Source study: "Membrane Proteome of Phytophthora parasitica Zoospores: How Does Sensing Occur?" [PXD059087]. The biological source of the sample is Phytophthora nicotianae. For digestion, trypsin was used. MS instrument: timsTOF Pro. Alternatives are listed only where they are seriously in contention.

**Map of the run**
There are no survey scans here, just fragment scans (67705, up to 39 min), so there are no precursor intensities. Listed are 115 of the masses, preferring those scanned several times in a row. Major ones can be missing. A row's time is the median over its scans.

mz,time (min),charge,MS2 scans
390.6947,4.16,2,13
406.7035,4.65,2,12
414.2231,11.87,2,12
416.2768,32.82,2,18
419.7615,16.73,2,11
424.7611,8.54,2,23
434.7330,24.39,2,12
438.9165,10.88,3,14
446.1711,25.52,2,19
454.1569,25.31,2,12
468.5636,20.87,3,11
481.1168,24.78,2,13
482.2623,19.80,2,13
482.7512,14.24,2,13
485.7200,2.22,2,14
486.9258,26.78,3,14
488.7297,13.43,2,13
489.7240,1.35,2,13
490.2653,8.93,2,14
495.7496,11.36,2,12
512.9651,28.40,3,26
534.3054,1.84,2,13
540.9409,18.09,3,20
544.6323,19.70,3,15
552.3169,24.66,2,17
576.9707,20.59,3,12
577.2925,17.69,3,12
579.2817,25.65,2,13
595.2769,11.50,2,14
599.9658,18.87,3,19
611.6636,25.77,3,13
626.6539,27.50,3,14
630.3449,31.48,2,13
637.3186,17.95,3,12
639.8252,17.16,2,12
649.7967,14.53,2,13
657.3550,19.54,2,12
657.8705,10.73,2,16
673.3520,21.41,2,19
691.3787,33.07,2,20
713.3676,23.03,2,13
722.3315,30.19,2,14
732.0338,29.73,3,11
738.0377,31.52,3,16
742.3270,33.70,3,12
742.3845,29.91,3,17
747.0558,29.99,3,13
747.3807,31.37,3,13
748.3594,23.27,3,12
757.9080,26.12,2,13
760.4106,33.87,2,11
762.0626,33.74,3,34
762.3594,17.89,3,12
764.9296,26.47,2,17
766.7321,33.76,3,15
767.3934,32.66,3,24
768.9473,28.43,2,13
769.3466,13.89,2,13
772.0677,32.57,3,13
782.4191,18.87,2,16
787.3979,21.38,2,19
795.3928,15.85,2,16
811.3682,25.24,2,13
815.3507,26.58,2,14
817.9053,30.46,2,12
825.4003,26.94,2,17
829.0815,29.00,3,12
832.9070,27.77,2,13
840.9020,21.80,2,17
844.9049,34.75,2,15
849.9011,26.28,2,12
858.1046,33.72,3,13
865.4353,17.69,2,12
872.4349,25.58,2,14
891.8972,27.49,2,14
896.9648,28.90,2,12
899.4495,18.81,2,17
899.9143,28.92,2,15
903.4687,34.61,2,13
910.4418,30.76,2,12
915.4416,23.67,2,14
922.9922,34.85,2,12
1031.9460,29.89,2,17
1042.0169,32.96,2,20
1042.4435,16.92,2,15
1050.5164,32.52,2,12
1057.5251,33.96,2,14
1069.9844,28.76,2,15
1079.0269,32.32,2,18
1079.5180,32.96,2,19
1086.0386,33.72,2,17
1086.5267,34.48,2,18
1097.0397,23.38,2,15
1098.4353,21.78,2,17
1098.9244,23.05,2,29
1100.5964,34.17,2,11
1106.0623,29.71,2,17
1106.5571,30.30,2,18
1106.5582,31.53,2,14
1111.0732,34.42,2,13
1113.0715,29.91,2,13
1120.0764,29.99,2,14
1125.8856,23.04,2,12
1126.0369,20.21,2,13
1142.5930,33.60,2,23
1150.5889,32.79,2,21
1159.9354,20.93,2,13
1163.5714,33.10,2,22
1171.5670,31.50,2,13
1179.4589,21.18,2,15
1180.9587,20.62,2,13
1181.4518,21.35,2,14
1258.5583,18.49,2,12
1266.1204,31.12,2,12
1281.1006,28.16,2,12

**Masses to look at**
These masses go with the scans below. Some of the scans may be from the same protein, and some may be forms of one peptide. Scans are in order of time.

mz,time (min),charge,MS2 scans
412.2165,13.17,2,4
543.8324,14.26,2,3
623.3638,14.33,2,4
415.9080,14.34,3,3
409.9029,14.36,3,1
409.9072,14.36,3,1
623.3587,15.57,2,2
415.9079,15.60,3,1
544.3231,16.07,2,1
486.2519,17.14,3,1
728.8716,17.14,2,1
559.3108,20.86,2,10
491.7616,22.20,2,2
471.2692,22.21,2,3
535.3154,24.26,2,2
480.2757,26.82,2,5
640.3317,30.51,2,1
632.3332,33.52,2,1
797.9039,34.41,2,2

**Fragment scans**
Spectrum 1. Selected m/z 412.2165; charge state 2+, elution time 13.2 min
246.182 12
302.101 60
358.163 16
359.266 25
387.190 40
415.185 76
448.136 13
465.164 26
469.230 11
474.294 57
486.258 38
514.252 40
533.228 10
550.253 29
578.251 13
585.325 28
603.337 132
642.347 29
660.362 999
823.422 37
Candidates:
1) YGEDLVK (confident, 99%)
From: Annexin (Annexin) Family (AM588_10000439, A0A0W8CFB9)
Explained peaks:
m/z 246.182: y2
m/z 302.101: int(GED)
m/z 358.163: int(EDL)
m/z 359.266: y3
m/z 415.185: int(GEDL)
m/z 465.164: b4
m/z 474.294: y4
m/z 550.253: a5
m/z 578.251: b5
m/z 585.325: y5-H2O
m/z 603.337: y5
m/z 642.347: y6-H2O
m/z 660.362: y6
m/z 823.422: precursor

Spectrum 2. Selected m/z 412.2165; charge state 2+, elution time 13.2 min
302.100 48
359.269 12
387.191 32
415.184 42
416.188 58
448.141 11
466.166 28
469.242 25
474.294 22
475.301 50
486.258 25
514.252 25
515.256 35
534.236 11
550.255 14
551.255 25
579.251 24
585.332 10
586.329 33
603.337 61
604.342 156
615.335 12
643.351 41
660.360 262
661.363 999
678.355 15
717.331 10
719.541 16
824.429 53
Same precursor as scan 1 and at about the same time. Shared peaks include that scan's y3, y4, y5 and y6.
Candidates:
1) YGEDLVK (confident, 99%)
From: Annexin (Annexin) Family (AM588_10000439, A0A0W8CFB9)
Explained peaks:
m/z 359.269: y3
m/z 474.294: y4
m/z 585.332: y5-H2O
m/z 603.337: y5
m/z 660.360: y6

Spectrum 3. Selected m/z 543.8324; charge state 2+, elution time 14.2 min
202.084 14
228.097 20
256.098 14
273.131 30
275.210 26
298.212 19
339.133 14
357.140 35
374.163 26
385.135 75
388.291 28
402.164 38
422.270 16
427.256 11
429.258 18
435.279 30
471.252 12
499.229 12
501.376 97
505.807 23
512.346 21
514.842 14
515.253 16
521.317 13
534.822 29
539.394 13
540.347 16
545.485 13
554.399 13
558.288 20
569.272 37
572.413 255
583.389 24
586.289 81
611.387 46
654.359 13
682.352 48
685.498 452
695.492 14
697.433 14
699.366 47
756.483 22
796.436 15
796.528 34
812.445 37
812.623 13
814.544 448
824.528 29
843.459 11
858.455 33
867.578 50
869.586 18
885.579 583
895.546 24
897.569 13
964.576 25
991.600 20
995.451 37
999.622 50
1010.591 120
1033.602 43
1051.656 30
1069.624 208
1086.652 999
Candidates:
1) SNAEIALLKK (confident, 99%)
From: Annexin (Annexin) Family (AM588_10000439, A0A0W8CFB9)
Explained peaks:
m/z 202.084: b2
m/z 275.210: y2
m/z 298.212: int(IAL)
m/z 385.135: b4-NH3
m/z 388.291: y3
m/z 402.164: b4
m/z 427.256: int(EIAL)
m/z 501.376: y4
m/z 515.253: b5
m/z 534.822: precursor-H2O^2
m/z 558.288: a6
m/z 572.413: y5
m/z 586.289: b6
m/z 682.352: b7-NH3
m/z 685.498: y6
m/z 699.366: b7
m/z 796.528: y7-H2O
m/z 812.445: b8
m/z 814.544: y7
m/z 867.578: y8-H2O
m/z 885.579: y8
m/z 999.622: y9
m/z 1086.652: precursor

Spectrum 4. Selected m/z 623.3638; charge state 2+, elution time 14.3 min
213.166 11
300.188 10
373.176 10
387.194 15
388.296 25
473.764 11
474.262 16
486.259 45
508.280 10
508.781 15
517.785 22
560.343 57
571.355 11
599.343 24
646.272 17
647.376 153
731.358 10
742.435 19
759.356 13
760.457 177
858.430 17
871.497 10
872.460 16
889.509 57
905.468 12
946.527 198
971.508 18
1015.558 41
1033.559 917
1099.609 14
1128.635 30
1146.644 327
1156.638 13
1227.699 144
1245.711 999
Candidates:
1) VLSGELSGDLKK (confident, 99%)
From: Annexin (Annexin) Family (AM588_10000439, A0A0W8CFB9)
Explained peaks:
m/z 300.188: b3
m/z 373.176: int(LSGD)
m/z 388.296: y3
m/z 473.764: y9^2
m/z 486.259: b5
m/z 508.280: y10-H2O^2
m/z 560.343: y5
m/z 599.343: b6
m/z 647.376: y6
m/z 760.457: y7
m/z 858.430: b9
m/z 871.497: y8-H2O
m/z 889.509: y8
m/z 946.527: y9
m/z 971.508: b10
m/z 1015.558: y10-H2O
m/z 1033.559: y10
m/z 1099.609: b11
m/z 1128.635: y11-H2O
m/z 1146.644: y11
m/z 1245.711: precursor

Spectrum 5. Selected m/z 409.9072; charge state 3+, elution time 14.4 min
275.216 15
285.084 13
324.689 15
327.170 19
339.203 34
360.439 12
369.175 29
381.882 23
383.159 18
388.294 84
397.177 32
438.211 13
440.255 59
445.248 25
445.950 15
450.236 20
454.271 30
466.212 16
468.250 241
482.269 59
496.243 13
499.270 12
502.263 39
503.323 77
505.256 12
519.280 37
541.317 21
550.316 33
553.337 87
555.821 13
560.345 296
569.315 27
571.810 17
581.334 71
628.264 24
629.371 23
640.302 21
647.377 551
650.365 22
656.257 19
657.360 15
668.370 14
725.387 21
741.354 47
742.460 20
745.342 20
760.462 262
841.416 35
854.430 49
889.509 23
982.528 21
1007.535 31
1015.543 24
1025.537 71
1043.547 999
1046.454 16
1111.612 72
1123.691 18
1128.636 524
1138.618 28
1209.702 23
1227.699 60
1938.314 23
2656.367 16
Relative to scan 4, this peptide measures about 18.01 Da lighter. Shared peaks include scan 4's y3, y5, y6, y7 and y8. Moved by the same mass: scan 4's b5 to 468.250, b6 to 581.334, y10 to 1015.543, y11 to 1128.636.
Candidates:
1) VLS(-h2o)GELSGDLKK (fairly confident, 85%)
From: Annexin (Annexin) Family (AM588_10000439, A0A0W8CFB9)
Explained peaks:
m/z 339.203: b4
m/z 388.294: y3
m/z 440.255: a5
m/z 450.236: b5-H2O
m/z 468.250: b5
m/z 499.270: y10-H2O^2
m/z 503.323: y4
m/z 553.337: a6
m/z 555.821: y11-H2O^2
m/z 560.345: y5
m/z 581.334: b6
m/z 629.371: y6-H2O
m/z 647.377: y6
m/z 650.365: b7-H2O
m/z 668.370: b7
m/z 725.387: b8
m/z 742.460: y7-H2O
m/z 760.462: y7
m/z 889.509: y8
m/z 1015.543: y10
m/z 1111.612: y11-NH3
m/z 1128.636: y11
m/z 1227.699: precursor

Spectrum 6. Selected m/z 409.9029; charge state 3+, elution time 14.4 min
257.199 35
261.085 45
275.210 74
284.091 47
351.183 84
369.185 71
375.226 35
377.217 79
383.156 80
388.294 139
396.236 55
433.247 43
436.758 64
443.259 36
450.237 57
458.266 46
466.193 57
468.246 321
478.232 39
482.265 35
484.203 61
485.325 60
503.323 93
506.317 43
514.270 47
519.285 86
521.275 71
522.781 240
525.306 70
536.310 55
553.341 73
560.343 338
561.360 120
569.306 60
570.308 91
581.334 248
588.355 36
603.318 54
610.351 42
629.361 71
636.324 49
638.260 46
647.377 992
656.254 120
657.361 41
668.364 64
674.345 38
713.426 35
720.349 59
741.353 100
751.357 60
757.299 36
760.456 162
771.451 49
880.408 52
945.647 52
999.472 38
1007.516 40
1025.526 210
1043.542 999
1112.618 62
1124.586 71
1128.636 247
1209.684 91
Candidates:
1) VLS(-h2o)GELSGDLKK (tentative, 45%)
2) VLSGE(-h2o)LSGDLKK (tentative, 40%)
Positional isomers that this scan does not fully resolve.
From: Annexin (Annexin) Family (AM588_10000439, A0A0W8CFB9)
Explained peaks (first sequence):
m/z 257.199: y2-H2O
m/z 275.210: y2
m/z 388.294: y3
m/z 450.237: b5-H2O
m/z 468.246: b5
m/z 503.323: y4
m/z 553.341: a6
m/z 560.343: y5
m/z 581.334: b6
m/z 629.361: y6-H2O
m/z 647.377: y6
m/z 668.364: b7
m/z 760.456: y7
m/z 1128.636: y11

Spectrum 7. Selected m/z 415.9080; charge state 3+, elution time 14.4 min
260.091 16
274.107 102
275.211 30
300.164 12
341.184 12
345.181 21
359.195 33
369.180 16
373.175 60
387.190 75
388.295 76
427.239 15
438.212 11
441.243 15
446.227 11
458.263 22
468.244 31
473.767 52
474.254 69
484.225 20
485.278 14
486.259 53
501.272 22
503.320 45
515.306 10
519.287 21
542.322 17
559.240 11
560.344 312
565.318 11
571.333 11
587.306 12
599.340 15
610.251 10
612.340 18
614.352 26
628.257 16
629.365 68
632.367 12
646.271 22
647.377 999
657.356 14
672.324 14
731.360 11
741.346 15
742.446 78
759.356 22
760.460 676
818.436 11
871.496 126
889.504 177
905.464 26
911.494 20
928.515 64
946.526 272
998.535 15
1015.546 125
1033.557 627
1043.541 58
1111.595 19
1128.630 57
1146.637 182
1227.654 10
Same neutral mass as scan 4, in a different charge state and at about the same time. Recurring here: that scan's y5, y6, y7, y8, y9, y9^2, y10 and y11.
Candidates:
1) VLSGELSGDLKK (confident, 99%)
From: Annexin (Annexin) Family (AM588_10000439, A0A0W8CFB9)
Explained peaks:
m/z 260.091: int(SGD)
m/z 274.107: int(SGE)
m/z 275.211: y2
m/z 373.175: int(LSGD)
m/z 387.190: int(LSGE)
m/z 388.295: y3
m/z 458.263: a5
m/z 468.244: b5-H2O
m/z 473.767: y9^2
m/z 486.259: b5
m/z 503.320: y4
m/z 560.344: y5
m/z 565.318: y11-NH3^2
m/z 599.340: b6
m/z 629.365: y6-H2O
m/z 647.377: y6
m/z 742.446: y7-H2O
m/z 760.460: y7
m/z 871.496: y8-H2O
m/z 889.504: y8
m/z 928.515: y9-H2O
m/z 946.526: y9
m/z 1015.546: y10-H2O
m/z 1033.557: y10
m/z 1128.630: y11-H2O
m/z 1146.637: y11

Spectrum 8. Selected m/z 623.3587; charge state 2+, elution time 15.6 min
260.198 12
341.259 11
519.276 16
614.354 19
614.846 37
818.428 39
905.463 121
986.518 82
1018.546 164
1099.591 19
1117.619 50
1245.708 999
Candidates:
1) KVLSGELSGDLK (confident, 99%)
From: Annexin (Annexin) Family (AM588_10000439, A0A0W8CFB9)
Explained peaks:
m/z 260.198: y2
m/z 341.259: b3
m/z 519.276: y5
m/z 614.354: b6
m/z 614.846: precursor-NH3^2
m/z 818.428: y8
m/z 905.463: y9
m/z 986.518: b10
m/z 1018.546: y10
m/z 1117.619: y11
m/z 1245.708: precursor

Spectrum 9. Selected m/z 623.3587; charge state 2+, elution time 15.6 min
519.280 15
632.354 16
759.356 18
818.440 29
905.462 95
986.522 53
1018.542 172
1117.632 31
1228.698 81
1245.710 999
The same precursor as scan 8 and at about the same time. Shared peaks include that scan's b10, y5, y8, y9, y10 and y11.
Candidates:
1) KVLSGELSGDLK (confident, 99%)
From: Annexin (Annexin) Family (AM588_10000439, A0A0W8CFB9)
Explained peaks:
m/z 519.280: y5
m/z 632.354: y6
m/z 818.440: y8
m/z 905.462: y9
m/z 986.522: b10
m/z 1018.542: y10
m/z 1117.632: y11
m/z 1245.710: precursor

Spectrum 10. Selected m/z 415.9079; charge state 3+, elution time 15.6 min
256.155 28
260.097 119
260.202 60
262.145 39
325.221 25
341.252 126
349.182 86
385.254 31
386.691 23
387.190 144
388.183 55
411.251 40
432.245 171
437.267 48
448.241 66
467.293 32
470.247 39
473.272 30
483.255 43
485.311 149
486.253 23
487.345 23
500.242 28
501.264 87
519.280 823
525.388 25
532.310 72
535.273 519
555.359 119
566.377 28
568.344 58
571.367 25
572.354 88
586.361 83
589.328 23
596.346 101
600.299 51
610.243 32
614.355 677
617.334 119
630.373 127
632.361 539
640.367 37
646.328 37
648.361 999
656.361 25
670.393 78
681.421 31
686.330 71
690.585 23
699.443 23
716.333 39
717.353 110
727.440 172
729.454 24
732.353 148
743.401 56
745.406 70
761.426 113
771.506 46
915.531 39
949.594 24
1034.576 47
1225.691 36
The same neutral mass as scan 8, in a different charge state and at about the same time. Shared peaks include scan 8's b3, b6, y2 and y5.
Candidates:
1) KVLSGELSGDLK (confident, 99%)
From: Annexin (Annexin) Family (AM588_10000439, A0A0W8CFB9)
Explained peaks:
m/z 260.202: y2
m/z 341.252: b3
m/z 387.190: int(LSGE)
m/z 432.245: y4
m/z 467.293: b5-H2O
m/z 485.311: b5
m/z 501.264: y5-H2O
m/z 519.280: y5
m/z 586.361: a6
m/z 596.346: b6-H2O
m/z 614.355: b6
m/z 632.361: y6
m/z 699.443: a7
m/z 727.440: b7
m/z 743.401: y7-H2O

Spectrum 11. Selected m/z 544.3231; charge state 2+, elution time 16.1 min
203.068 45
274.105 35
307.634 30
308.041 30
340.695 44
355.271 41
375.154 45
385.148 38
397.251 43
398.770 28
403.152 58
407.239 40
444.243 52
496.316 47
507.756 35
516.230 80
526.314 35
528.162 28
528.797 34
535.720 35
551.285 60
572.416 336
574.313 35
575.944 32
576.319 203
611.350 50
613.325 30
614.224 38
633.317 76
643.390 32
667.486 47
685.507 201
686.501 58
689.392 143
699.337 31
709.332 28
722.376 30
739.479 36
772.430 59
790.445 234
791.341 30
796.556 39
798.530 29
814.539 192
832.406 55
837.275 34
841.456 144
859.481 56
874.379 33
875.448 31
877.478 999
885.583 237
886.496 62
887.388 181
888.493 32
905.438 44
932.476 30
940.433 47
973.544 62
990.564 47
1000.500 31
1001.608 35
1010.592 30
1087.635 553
Candidates:
1) SN(deam)AEIALLKK (tentative, 45%)
From: Annexin (Annexin) Family (AM588_10000439, A0A0W8CFB9), if the peptide is right
Explained peaks:
m/z 203.068: b2
m/z 274.105: b3
m/z 355.271: int(LLK)
m/z 375.154: a4
m/z 398.770: y7-H2O^2
m/z 403.152: b4
m/z 516.230: b5
m/z 572.416: y5
m/z 685.507: y6
m/z 814.539: y7
m/z 885.583: y8

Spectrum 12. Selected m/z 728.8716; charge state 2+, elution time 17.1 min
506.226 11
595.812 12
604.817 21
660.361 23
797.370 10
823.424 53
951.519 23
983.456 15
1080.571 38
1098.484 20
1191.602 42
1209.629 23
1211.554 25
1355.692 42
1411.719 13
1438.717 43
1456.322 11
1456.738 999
Compared with scan 1, this peptide measures about 633.31 Da heavier. The peaks in common include that scan's y6. Shifted by that mass: scan 1's b4 to 1098.484 (b9 here), b5 to 1211.554 (b10 here).
Candidates:
1) TFQEKYGEDLVK (confident, 99%)
From: Annexin (Annexin) Family (AM588_10000439, A0A0W8CFB9)
Explained peaks:
m/z 506.226: b4
m/z 595.812: y10-H2O^2
m/z 604.817: y10^2
m/z 660.361: y6
m/z 823.424: y7
m/z 951.519: y8
m/z 983.456: b8
m/z 1080.571: y9
m/z 1098.484: b9
m/z 1191.602: y10-NH3
m/z 1211.554: b10
m/z 1355.692: y11
m/z 1456.738: precursor

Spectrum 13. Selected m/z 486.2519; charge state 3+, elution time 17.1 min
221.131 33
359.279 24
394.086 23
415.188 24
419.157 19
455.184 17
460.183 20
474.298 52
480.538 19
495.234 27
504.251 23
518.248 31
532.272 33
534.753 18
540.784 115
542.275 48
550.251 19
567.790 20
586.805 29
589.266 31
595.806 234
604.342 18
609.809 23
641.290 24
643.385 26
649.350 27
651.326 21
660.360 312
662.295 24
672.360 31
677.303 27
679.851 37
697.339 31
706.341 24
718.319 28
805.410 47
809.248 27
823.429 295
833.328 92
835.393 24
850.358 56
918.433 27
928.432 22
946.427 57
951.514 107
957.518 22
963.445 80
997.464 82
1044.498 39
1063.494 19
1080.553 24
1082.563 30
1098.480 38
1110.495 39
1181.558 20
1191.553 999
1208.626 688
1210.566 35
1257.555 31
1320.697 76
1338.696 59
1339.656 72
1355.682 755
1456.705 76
The same neutral mass as scan 12, at another charge and at about the same time. Recurring here: scan 12's b9, y6, y7, y8, y9 and y11.
Candidates:
1) TFQEKYGEDLVK (confident, 99%)
From: Annexin (Annexin) Family (AM588_10000439, A0A0W8CFB9)
Explained peaks:
m/z 221.131: a2
m/z 415.188: int(GEDL)
m/z 474.298: y4
m/z 532.272: y9-NH3^2
m/z 540.784: y9^2
m/z 595.806: y10-H2O^2
m/z 660.360: y6
m/z 805.410: y7-H2O
m/z 823.429: y7
m/z 951.514: y8
m/z 1080.553: y9
m/z 1098.480: b9
m/z 1208.626: y10
m/z 1355.682: y11

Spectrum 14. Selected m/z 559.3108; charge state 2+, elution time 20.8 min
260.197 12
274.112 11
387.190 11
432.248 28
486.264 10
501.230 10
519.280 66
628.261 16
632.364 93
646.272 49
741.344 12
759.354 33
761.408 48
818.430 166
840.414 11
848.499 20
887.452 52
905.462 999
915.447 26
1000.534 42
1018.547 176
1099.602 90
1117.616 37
Relative to scan 10, the neutral mass is about 128.09 Da lighter. The peaks in common include that scan's y2, y4, y5 and y6.
Candidates:
1) VLSGELSGDLK (confident, 99%)
From: Annexin (Annexin) Family (AM588_10000439, A0A0W8CFB9)
Explained peaks:
m/z 260.197: y2
m/z 387.190: int(LSGE)
m/z 432.248: y4
m/z 519.280: y5
m/z 632.364: y6
m/z 761.408: y7
m/z 818.430: y8
m/z 840.414: b9-H2O
m/z 887.452: y9-H2O
m/z 905.462: y9
m/z 1000.534: y10-H2O
m/z 1018.547: y10
m/z 1117.616: precursor

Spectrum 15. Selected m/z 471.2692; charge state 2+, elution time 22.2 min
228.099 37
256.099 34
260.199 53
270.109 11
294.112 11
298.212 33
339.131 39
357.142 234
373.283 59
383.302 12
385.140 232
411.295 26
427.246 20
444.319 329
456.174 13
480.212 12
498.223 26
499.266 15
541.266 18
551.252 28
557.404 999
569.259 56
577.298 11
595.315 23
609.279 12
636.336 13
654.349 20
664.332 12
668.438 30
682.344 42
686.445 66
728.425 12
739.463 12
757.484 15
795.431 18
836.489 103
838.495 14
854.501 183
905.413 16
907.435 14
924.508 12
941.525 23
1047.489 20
Candidates:
1) SN(-nh3)AEIALLK (leaning, 75%)
From: Annexin (Annexin) Family (AM588_10000439, A0A0W8CFB9), if the peptide is right
Explained peaks:
m/z 228.099: a3
m/z 260.199: y2
m/z 298.212: int(IAL)
m/z 357.142: a4
m/z 373.283: y3
m/z 385.140: b4
m/z 411.295: int(IALL)
m/z 444.319: y4
m/z 480.212: b5-H2O
m/z 498.223: b5
m/z 541.266: a6
m/z 551.252: b6-H2O
m/z 557.404: y5
m/z 569.259: b6
m/z 654.349: a7
m/z 664.332: b7-H2O
m/z 668.438: y6-H2O
m/z 682.344: b7
m/z 686.445: y6
m/z 757.484: y7
m/z 795.431: b8
m/z 836.489: y8-H2O
m/z 854.501: y8

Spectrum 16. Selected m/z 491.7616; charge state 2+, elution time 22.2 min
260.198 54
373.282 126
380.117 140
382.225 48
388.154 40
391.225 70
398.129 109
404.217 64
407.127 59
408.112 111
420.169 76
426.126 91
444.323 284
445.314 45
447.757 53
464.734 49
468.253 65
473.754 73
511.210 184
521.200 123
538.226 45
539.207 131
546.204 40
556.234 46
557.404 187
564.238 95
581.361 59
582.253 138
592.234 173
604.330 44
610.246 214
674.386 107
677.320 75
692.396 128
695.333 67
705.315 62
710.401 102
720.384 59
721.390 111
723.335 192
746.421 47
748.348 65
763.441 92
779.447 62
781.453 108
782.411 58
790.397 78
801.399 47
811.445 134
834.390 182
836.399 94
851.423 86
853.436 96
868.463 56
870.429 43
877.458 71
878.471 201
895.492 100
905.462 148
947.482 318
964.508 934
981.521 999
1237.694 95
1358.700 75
Against scan 3, the neutral mass is about 104.14 Da lighter. Shifted by that mass: scan 3's y7 to 710.401 (y6 here), y8 to 781.453 (y7 here), y9 to 895.492 (y8 here).
Candidates:
1) SNAEIALLK with an aluminium ion in place of three protons (+23.958 Da) (unlocalised) (fairly confident, 90%)
From: Annexin (Annexin) Family (AM588_10000439, A0A0W8CFB9)
Explained peaks:
m/z 260.198: y2
m/z 373.282: y3
m/z 382.225: y7-H2O^2
m/z 391.225: y7^2
m/z 398.129: a4
m/z 408.112: b4-H2O
m/z 426.126: b4
m/z 444.323: y4
m/z 511.210: a5
m/z 521.200: b5-H2O
m/z 539.207: b5
m/z 557.404: y5
m/z 582.253: a6
m/z 592.234: b6-H2O
m/z 610.246: b6
m/z 692.396: y6-H2O
m/z 695.333: a7
m/z 705.315: b7-H2O
m/z 710.401: y6
m/z 723.335: b7
m/z 763.441: y7-H2O
m/z 781.453: y7
m/z 836.399: b8
m/z 877.458: y8-H2O
m/z 878.471: y8-NH3
m/z 895.492: y8

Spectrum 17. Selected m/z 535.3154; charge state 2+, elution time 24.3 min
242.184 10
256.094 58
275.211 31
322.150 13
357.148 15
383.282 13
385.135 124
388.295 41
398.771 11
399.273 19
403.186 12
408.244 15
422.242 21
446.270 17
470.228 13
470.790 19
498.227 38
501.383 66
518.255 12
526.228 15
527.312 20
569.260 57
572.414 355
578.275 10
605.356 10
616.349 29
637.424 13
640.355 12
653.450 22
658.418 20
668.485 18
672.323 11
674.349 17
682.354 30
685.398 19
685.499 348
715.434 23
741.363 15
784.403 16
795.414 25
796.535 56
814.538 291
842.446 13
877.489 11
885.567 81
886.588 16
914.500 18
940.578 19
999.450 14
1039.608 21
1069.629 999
Compared with scan 3, the neutral mass is about 17.03 Da lighter. Recurring here: that scan's y2, y3, y4, y5, y6, y7 and y8. Moved by the same mass: scan 3's b4 to 385.135, b5 to 498.227, b6 to 569.260, b8 to 795.414.
Candidates:
1) SN(-nh3)AEIALLKK (leaning, 75%)
From: Annexin (Annexin) Family (AM588_10000439, A0A0W8CFB9), if the peptide is right
Explained peaks:
m/z 256.094: b3
m/z 275.211: y2
m/z 385.135: b4
m/z 388.295: y3
m/z 398.771: y7-H2O^2
m/z 470.228: a5
m/z 498.227: b5
m/z 501.383: y4
m/z 569.260: b6
m/z 572.414: y5
m/z 682.354: b7
m/z 685.499: y6
m/z 795.414: b8
m/z 796.535: y7-H2O
m/z 814.538: y7
m/z 885.567: y8
m/z 1069.629: precursor

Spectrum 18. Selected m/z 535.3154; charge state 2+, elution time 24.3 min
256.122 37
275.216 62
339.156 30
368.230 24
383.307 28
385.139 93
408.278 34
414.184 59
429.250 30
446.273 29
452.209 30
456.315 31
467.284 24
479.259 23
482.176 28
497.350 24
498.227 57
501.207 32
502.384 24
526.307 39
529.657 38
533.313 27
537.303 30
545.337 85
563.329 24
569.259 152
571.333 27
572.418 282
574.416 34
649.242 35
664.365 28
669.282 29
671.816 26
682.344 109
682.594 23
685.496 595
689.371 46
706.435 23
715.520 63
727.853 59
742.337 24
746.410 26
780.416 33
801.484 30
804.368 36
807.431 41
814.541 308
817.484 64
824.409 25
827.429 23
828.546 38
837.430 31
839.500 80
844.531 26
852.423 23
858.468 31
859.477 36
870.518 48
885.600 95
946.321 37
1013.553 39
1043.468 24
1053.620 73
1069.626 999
Candidates:
1) SN(-nh3)AEIALLKK (doubtful, 35%)
From: Annexin (Annexin) Family (AM588_10000439, A0A0W8CFB9), if the peptide is right
Explained peaks:
m/z 385.139: b4
m/z 498.227: b5
m/z 526.307: precursor-H2O^2
m/z 569.259: b6
m/z 572.418: y5
m/z 682.344: b7
m/z 685.496: y6
m/z 814.541: y7
m/z 1069.626: precursor

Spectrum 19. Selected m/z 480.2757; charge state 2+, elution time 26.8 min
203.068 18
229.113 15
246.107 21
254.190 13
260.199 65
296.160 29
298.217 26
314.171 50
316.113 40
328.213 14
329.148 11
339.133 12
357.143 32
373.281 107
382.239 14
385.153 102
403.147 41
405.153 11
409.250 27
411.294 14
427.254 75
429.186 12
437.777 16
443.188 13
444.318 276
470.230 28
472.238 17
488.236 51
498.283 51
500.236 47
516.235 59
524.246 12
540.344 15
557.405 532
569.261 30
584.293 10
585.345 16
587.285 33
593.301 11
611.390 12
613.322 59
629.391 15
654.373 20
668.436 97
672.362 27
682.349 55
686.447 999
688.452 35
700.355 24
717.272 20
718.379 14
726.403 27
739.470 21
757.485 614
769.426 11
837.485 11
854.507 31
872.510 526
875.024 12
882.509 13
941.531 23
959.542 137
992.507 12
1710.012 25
Against scan 16, the neutral mass is about 22.97 Da lighter. The peaks in common include scan 16's y2, y3, y4 and y5. Moved by the same mass: that scan's b4 to 403.147, b5 to 516.235, b7 to 700.355, y8 to 872.510.
Candidates:
1) SN(deam)AEIALLK (confident, 99%)
From: Annexin (Annexin) Family (AM588_10000439, A0A0W8CFB9)
Explained peaks:
m/z 203.068: b2
m/z 246.107: a3
m/z 260.199: y2
m/z 296.160: int(AEI-H2O)
m/z 314.171: int(AEI)
m/z 316.113: int(N(deam)AE)
m/z 373.281: y3
m/z 403.147: b4
m/z 427.254: int(EIAL)
m/z 444.318: y4
m/z 488.236: a5
m/z 516.235: b5
m/z 557.405: y5
m/z 569.261: b6-H2O
m/z 668.436: y6-H2O
m/z 672.362: a7
m/z 682.349: b7-H2O
m/z 686.447: y6
m/z 700.355: b7
m/z 739.470: y7-H2O
m/z 757.485: y7
m/z 854.507: y8-H2O
m/z 872.510: y8
m/z 959.542: precursor

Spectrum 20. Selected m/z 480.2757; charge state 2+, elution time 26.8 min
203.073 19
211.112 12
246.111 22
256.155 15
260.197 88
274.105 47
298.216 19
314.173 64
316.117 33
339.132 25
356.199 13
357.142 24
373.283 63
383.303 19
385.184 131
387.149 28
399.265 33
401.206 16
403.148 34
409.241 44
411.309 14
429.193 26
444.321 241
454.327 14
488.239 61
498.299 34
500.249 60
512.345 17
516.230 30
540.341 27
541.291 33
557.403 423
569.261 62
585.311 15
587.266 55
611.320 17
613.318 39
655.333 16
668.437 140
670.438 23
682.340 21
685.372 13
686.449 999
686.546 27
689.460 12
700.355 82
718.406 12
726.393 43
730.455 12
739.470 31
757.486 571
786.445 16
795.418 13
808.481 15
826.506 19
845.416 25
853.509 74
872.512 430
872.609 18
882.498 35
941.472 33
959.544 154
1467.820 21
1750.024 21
The same precursor as scan 19 and at about the same time. Recurring here: scan 19's b7, y2, y3, y4, y5, y6, y7 and y8.
Candidates:
1) SN(deam)AEIALLK (confident, 99%)
From: Annexin (Annexin) Family (AM588_10000439, A0A0W8CFB9)
Explained peaks:
m/z 246.111: a3
m/z 260.197: y2
m/z 274.105: b3
m/z 298.216: int(IAL)
m/z 314.173: int(AEI)
m/z 316.117: int(N(deam)AE)
m/z 373.283: y3
m/z 403.148: b4
m/z 444.321: y4
m/z 488.239: a5
m/z 516.230: b5
m/z 557.403: y5
m/z 569.261: b6-H2O
m/z 587.266: b6
m/z 668.437: y6-H2O
m/z 682.340: b7-H2O
m/z 686.449: y6
m/z 700.355: b7
m/z 739.470: y7-H2O
m/z 757.486: y7
m/z 872.512: y8
m/z 959.544: precursor

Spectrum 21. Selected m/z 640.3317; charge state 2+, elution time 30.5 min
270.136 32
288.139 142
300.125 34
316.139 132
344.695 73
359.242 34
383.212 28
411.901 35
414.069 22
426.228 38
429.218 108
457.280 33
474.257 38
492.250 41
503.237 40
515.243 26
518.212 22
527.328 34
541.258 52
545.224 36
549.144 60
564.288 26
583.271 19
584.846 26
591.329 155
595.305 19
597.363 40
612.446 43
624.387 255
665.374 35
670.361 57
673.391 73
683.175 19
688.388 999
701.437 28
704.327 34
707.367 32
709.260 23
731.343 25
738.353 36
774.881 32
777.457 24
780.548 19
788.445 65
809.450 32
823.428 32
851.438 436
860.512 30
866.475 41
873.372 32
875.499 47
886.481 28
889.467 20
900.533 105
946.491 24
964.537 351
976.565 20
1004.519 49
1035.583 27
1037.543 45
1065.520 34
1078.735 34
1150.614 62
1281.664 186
Candidates:
1) EWIYPVVM(ox)AR (confident, 99%)
From: Annexin (Annexin) Family (AM588_10000439, A0A0W8CFB9)
Explained peaks:
m/z 288.139: a2
m/z 344.695: y6^2
m/z 426.228: y7^2
m/z 429.218: b3
m/z 474.257: y8-NH3^2
m/z 591.329: y5
m/z 624.387: y6-CH4SO
m/z 688.388: y6
m/z 851.438: y7
m/z 900.533: y8-CH4SO
m/z 964.537: y8
m/z 1150.614: y9

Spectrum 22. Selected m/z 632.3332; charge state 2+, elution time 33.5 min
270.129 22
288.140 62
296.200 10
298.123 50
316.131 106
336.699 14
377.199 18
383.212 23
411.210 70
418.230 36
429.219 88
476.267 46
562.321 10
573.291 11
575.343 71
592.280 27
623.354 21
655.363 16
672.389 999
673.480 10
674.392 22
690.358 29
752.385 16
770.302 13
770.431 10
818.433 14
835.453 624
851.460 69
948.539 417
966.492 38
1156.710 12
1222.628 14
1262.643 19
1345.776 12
Compared with scan 21, the neutral mass is about 16.00 Da lighter. Recurring here: that scan's b3. Shifted by that mass, divided by the ion's charge: that scan's y5 to 575.343, y6 to 672.389, y6^2 to 336.699, y7 to 835.453, y7^2 to 418.230.
Candidates:
1) EWIYPVVMAR (confident, 99%)
From: Annexin (Annexin) Family (AM588_10000439, A0A0W8CFB9)
Explained peaks:
m/z 288.140: a2
m/z 296.200: int(PVV)
m/z 298.123: b2-H2O
m/z 316.131: b2
m/z 336.699: y6^2
m/z 377.199: y3
m/z 411.210: b3-H2O
m/z 418.230: y7^2
m/z 429.219: b3
m/z 476.267: y4
m/z 575.343: y5
m/z 592.280: b4
m/z 655.363: y6-NH3
m/z 672.389: y6
m/z 818.433: y7-NH3
m/z 835.453: y7
m/z 948.539: y8

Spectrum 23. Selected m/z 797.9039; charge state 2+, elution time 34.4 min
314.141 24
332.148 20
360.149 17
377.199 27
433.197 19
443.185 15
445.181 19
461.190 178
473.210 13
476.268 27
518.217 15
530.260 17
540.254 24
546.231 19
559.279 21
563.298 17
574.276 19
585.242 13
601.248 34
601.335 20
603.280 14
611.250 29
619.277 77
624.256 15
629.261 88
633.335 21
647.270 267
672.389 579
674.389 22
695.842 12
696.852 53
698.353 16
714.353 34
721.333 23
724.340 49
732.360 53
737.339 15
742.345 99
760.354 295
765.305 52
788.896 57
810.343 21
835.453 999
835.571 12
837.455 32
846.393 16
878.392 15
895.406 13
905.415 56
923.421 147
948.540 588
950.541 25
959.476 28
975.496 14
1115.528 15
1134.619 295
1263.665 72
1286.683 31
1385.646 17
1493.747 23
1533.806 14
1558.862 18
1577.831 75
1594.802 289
Against scan 22, the neutral mass is about 331.14 Da heavier. Shared peaks include scan 22's y3, y4, y6, y7 and y8. Shifted by that mass: scan 22's b2 to 647.270 (b5 here), b3 to 760.354 (b6 here), b4 to 923.421 (b7 here).
Candidates:
1) TTEEWIYPVVMAR (confident, 99%)
From: Annexin (Annexin) Family (AM588_10000439, A0A0W8CFB9)
Explained peaks:
m/z 332.148: b3
m/z 377.199: y3
m/z 433.197: a4
m/z 461.190: b4
m/z 476.268: y4
m/z 619.277: a5
m/z 629.261: b5-H2O
m/z 647.270: b5
m/z 672.389: y6
m/z 696.852: y11^2
m/z 732.360: a6
m/z 742.345: b6-H2O
m/z 760.354: b6
m/z 788.896: precursor-H2O^2
m/z 835.453: y7
m/z 905.415: b7-H2O
m/z 923.421: b7
m/z 948.540: y8
m/z 1134.619: y9
m/z 1263.665: y10
m/z 1493.747: y12
m/z 1594.802: precursor

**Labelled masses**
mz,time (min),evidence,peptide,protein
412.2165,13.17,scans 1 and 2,YGEDLVK,Annexin (Annexin) Family (A0A0W8CFB9)
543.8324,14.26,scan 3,SNAEIALLKK,Annexin (Annexin) Family (A0A0W8CFB9)
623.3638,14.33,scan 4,VLSGELSGDLKK,Annexin (Annexin) Family (A0A0W8CFB9)
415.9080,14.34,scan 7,VLSGELSGDLKK,Annexin (Annexin) Family (A0A0W8CFB9)
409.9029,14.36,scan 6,VLS(-h2o)GELSGDLKK (site uncertain),Annexin (Annexin) Family (A0A0W8CFB9)
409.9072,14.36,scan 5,VLS(-h2o)GELSGDLKK,Annexin (Annexin) Family (A0A0W8CFB9)
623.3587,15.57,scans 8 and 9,KVLSGELSGDLK,Annexin (Annexin) Family (A0A0W8CFB9)
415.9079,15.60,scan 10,KVLSGELSGDLK,Annexin (Annexin) Family (A0A0W8CFB9)
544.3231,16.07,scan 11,SN(deam)AEIALLKK (only a guess),"Annexin (Annexin) Family (A0A0W8CFB9), if the peptide is right"
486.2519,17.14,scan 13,TFQEKYGEDLVK,Annexin (Annexin) Family (A0A0W8CFB9)
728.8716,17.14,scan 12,TFQEKYGEDLVK,Annexin (Annexin) Family (A0A0W8CFB9)
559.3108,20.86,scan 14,VLSGELSGDLK,Annexin (Annexin) Family (A0A0W8CFB9)
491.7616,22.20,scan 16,SNAEIALLK + an aluminium ion in place of three protons (+23.958 Da) (site open),Annexin (Annexin) Family (A0A0W8CFB9)
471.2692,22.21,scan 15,SN(-nh3)AEIALLK (uncertain),"Annexin (Annexin) Family (A0A0W8CFB9), if the peptide is right"
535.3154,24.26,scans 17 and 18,SN(-nh3)AEIALLKK (uncertain),"Annexin (Annexin) Family (A0A0W8CFB9), if the peptide is right"
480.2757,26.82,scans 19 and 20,SN(deam)AEIALLK,Annexin (Annexin) Family (A0A0W8CFB9)
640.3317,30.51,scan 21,EWIYPVVM(ox)AR,Annexin (Annexin) Family (A0A0W8CFB9)
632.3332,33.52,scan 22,EWIYPVVMAR,Annexin (Annexin) Family (A0A0W8CFB9)
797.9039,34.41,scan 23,TTEEWIYPVVMAR,Annexin (Annexin) Family (A0A0W8CFB9)

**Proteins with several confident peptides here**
- Scans 1, 2, 3, 4, 5, 6, 7, 8, 9, 10, 12, 13, 14, 16, 19, 20, 21, 22 and 23: 9 peptides of Annexin (Annexin) Family (AM588_10000439, A0A0W8CFB9). These scans cover residues 96-142 of its 408 residues. Scans 11, 15, 17 and 18 may belong here too.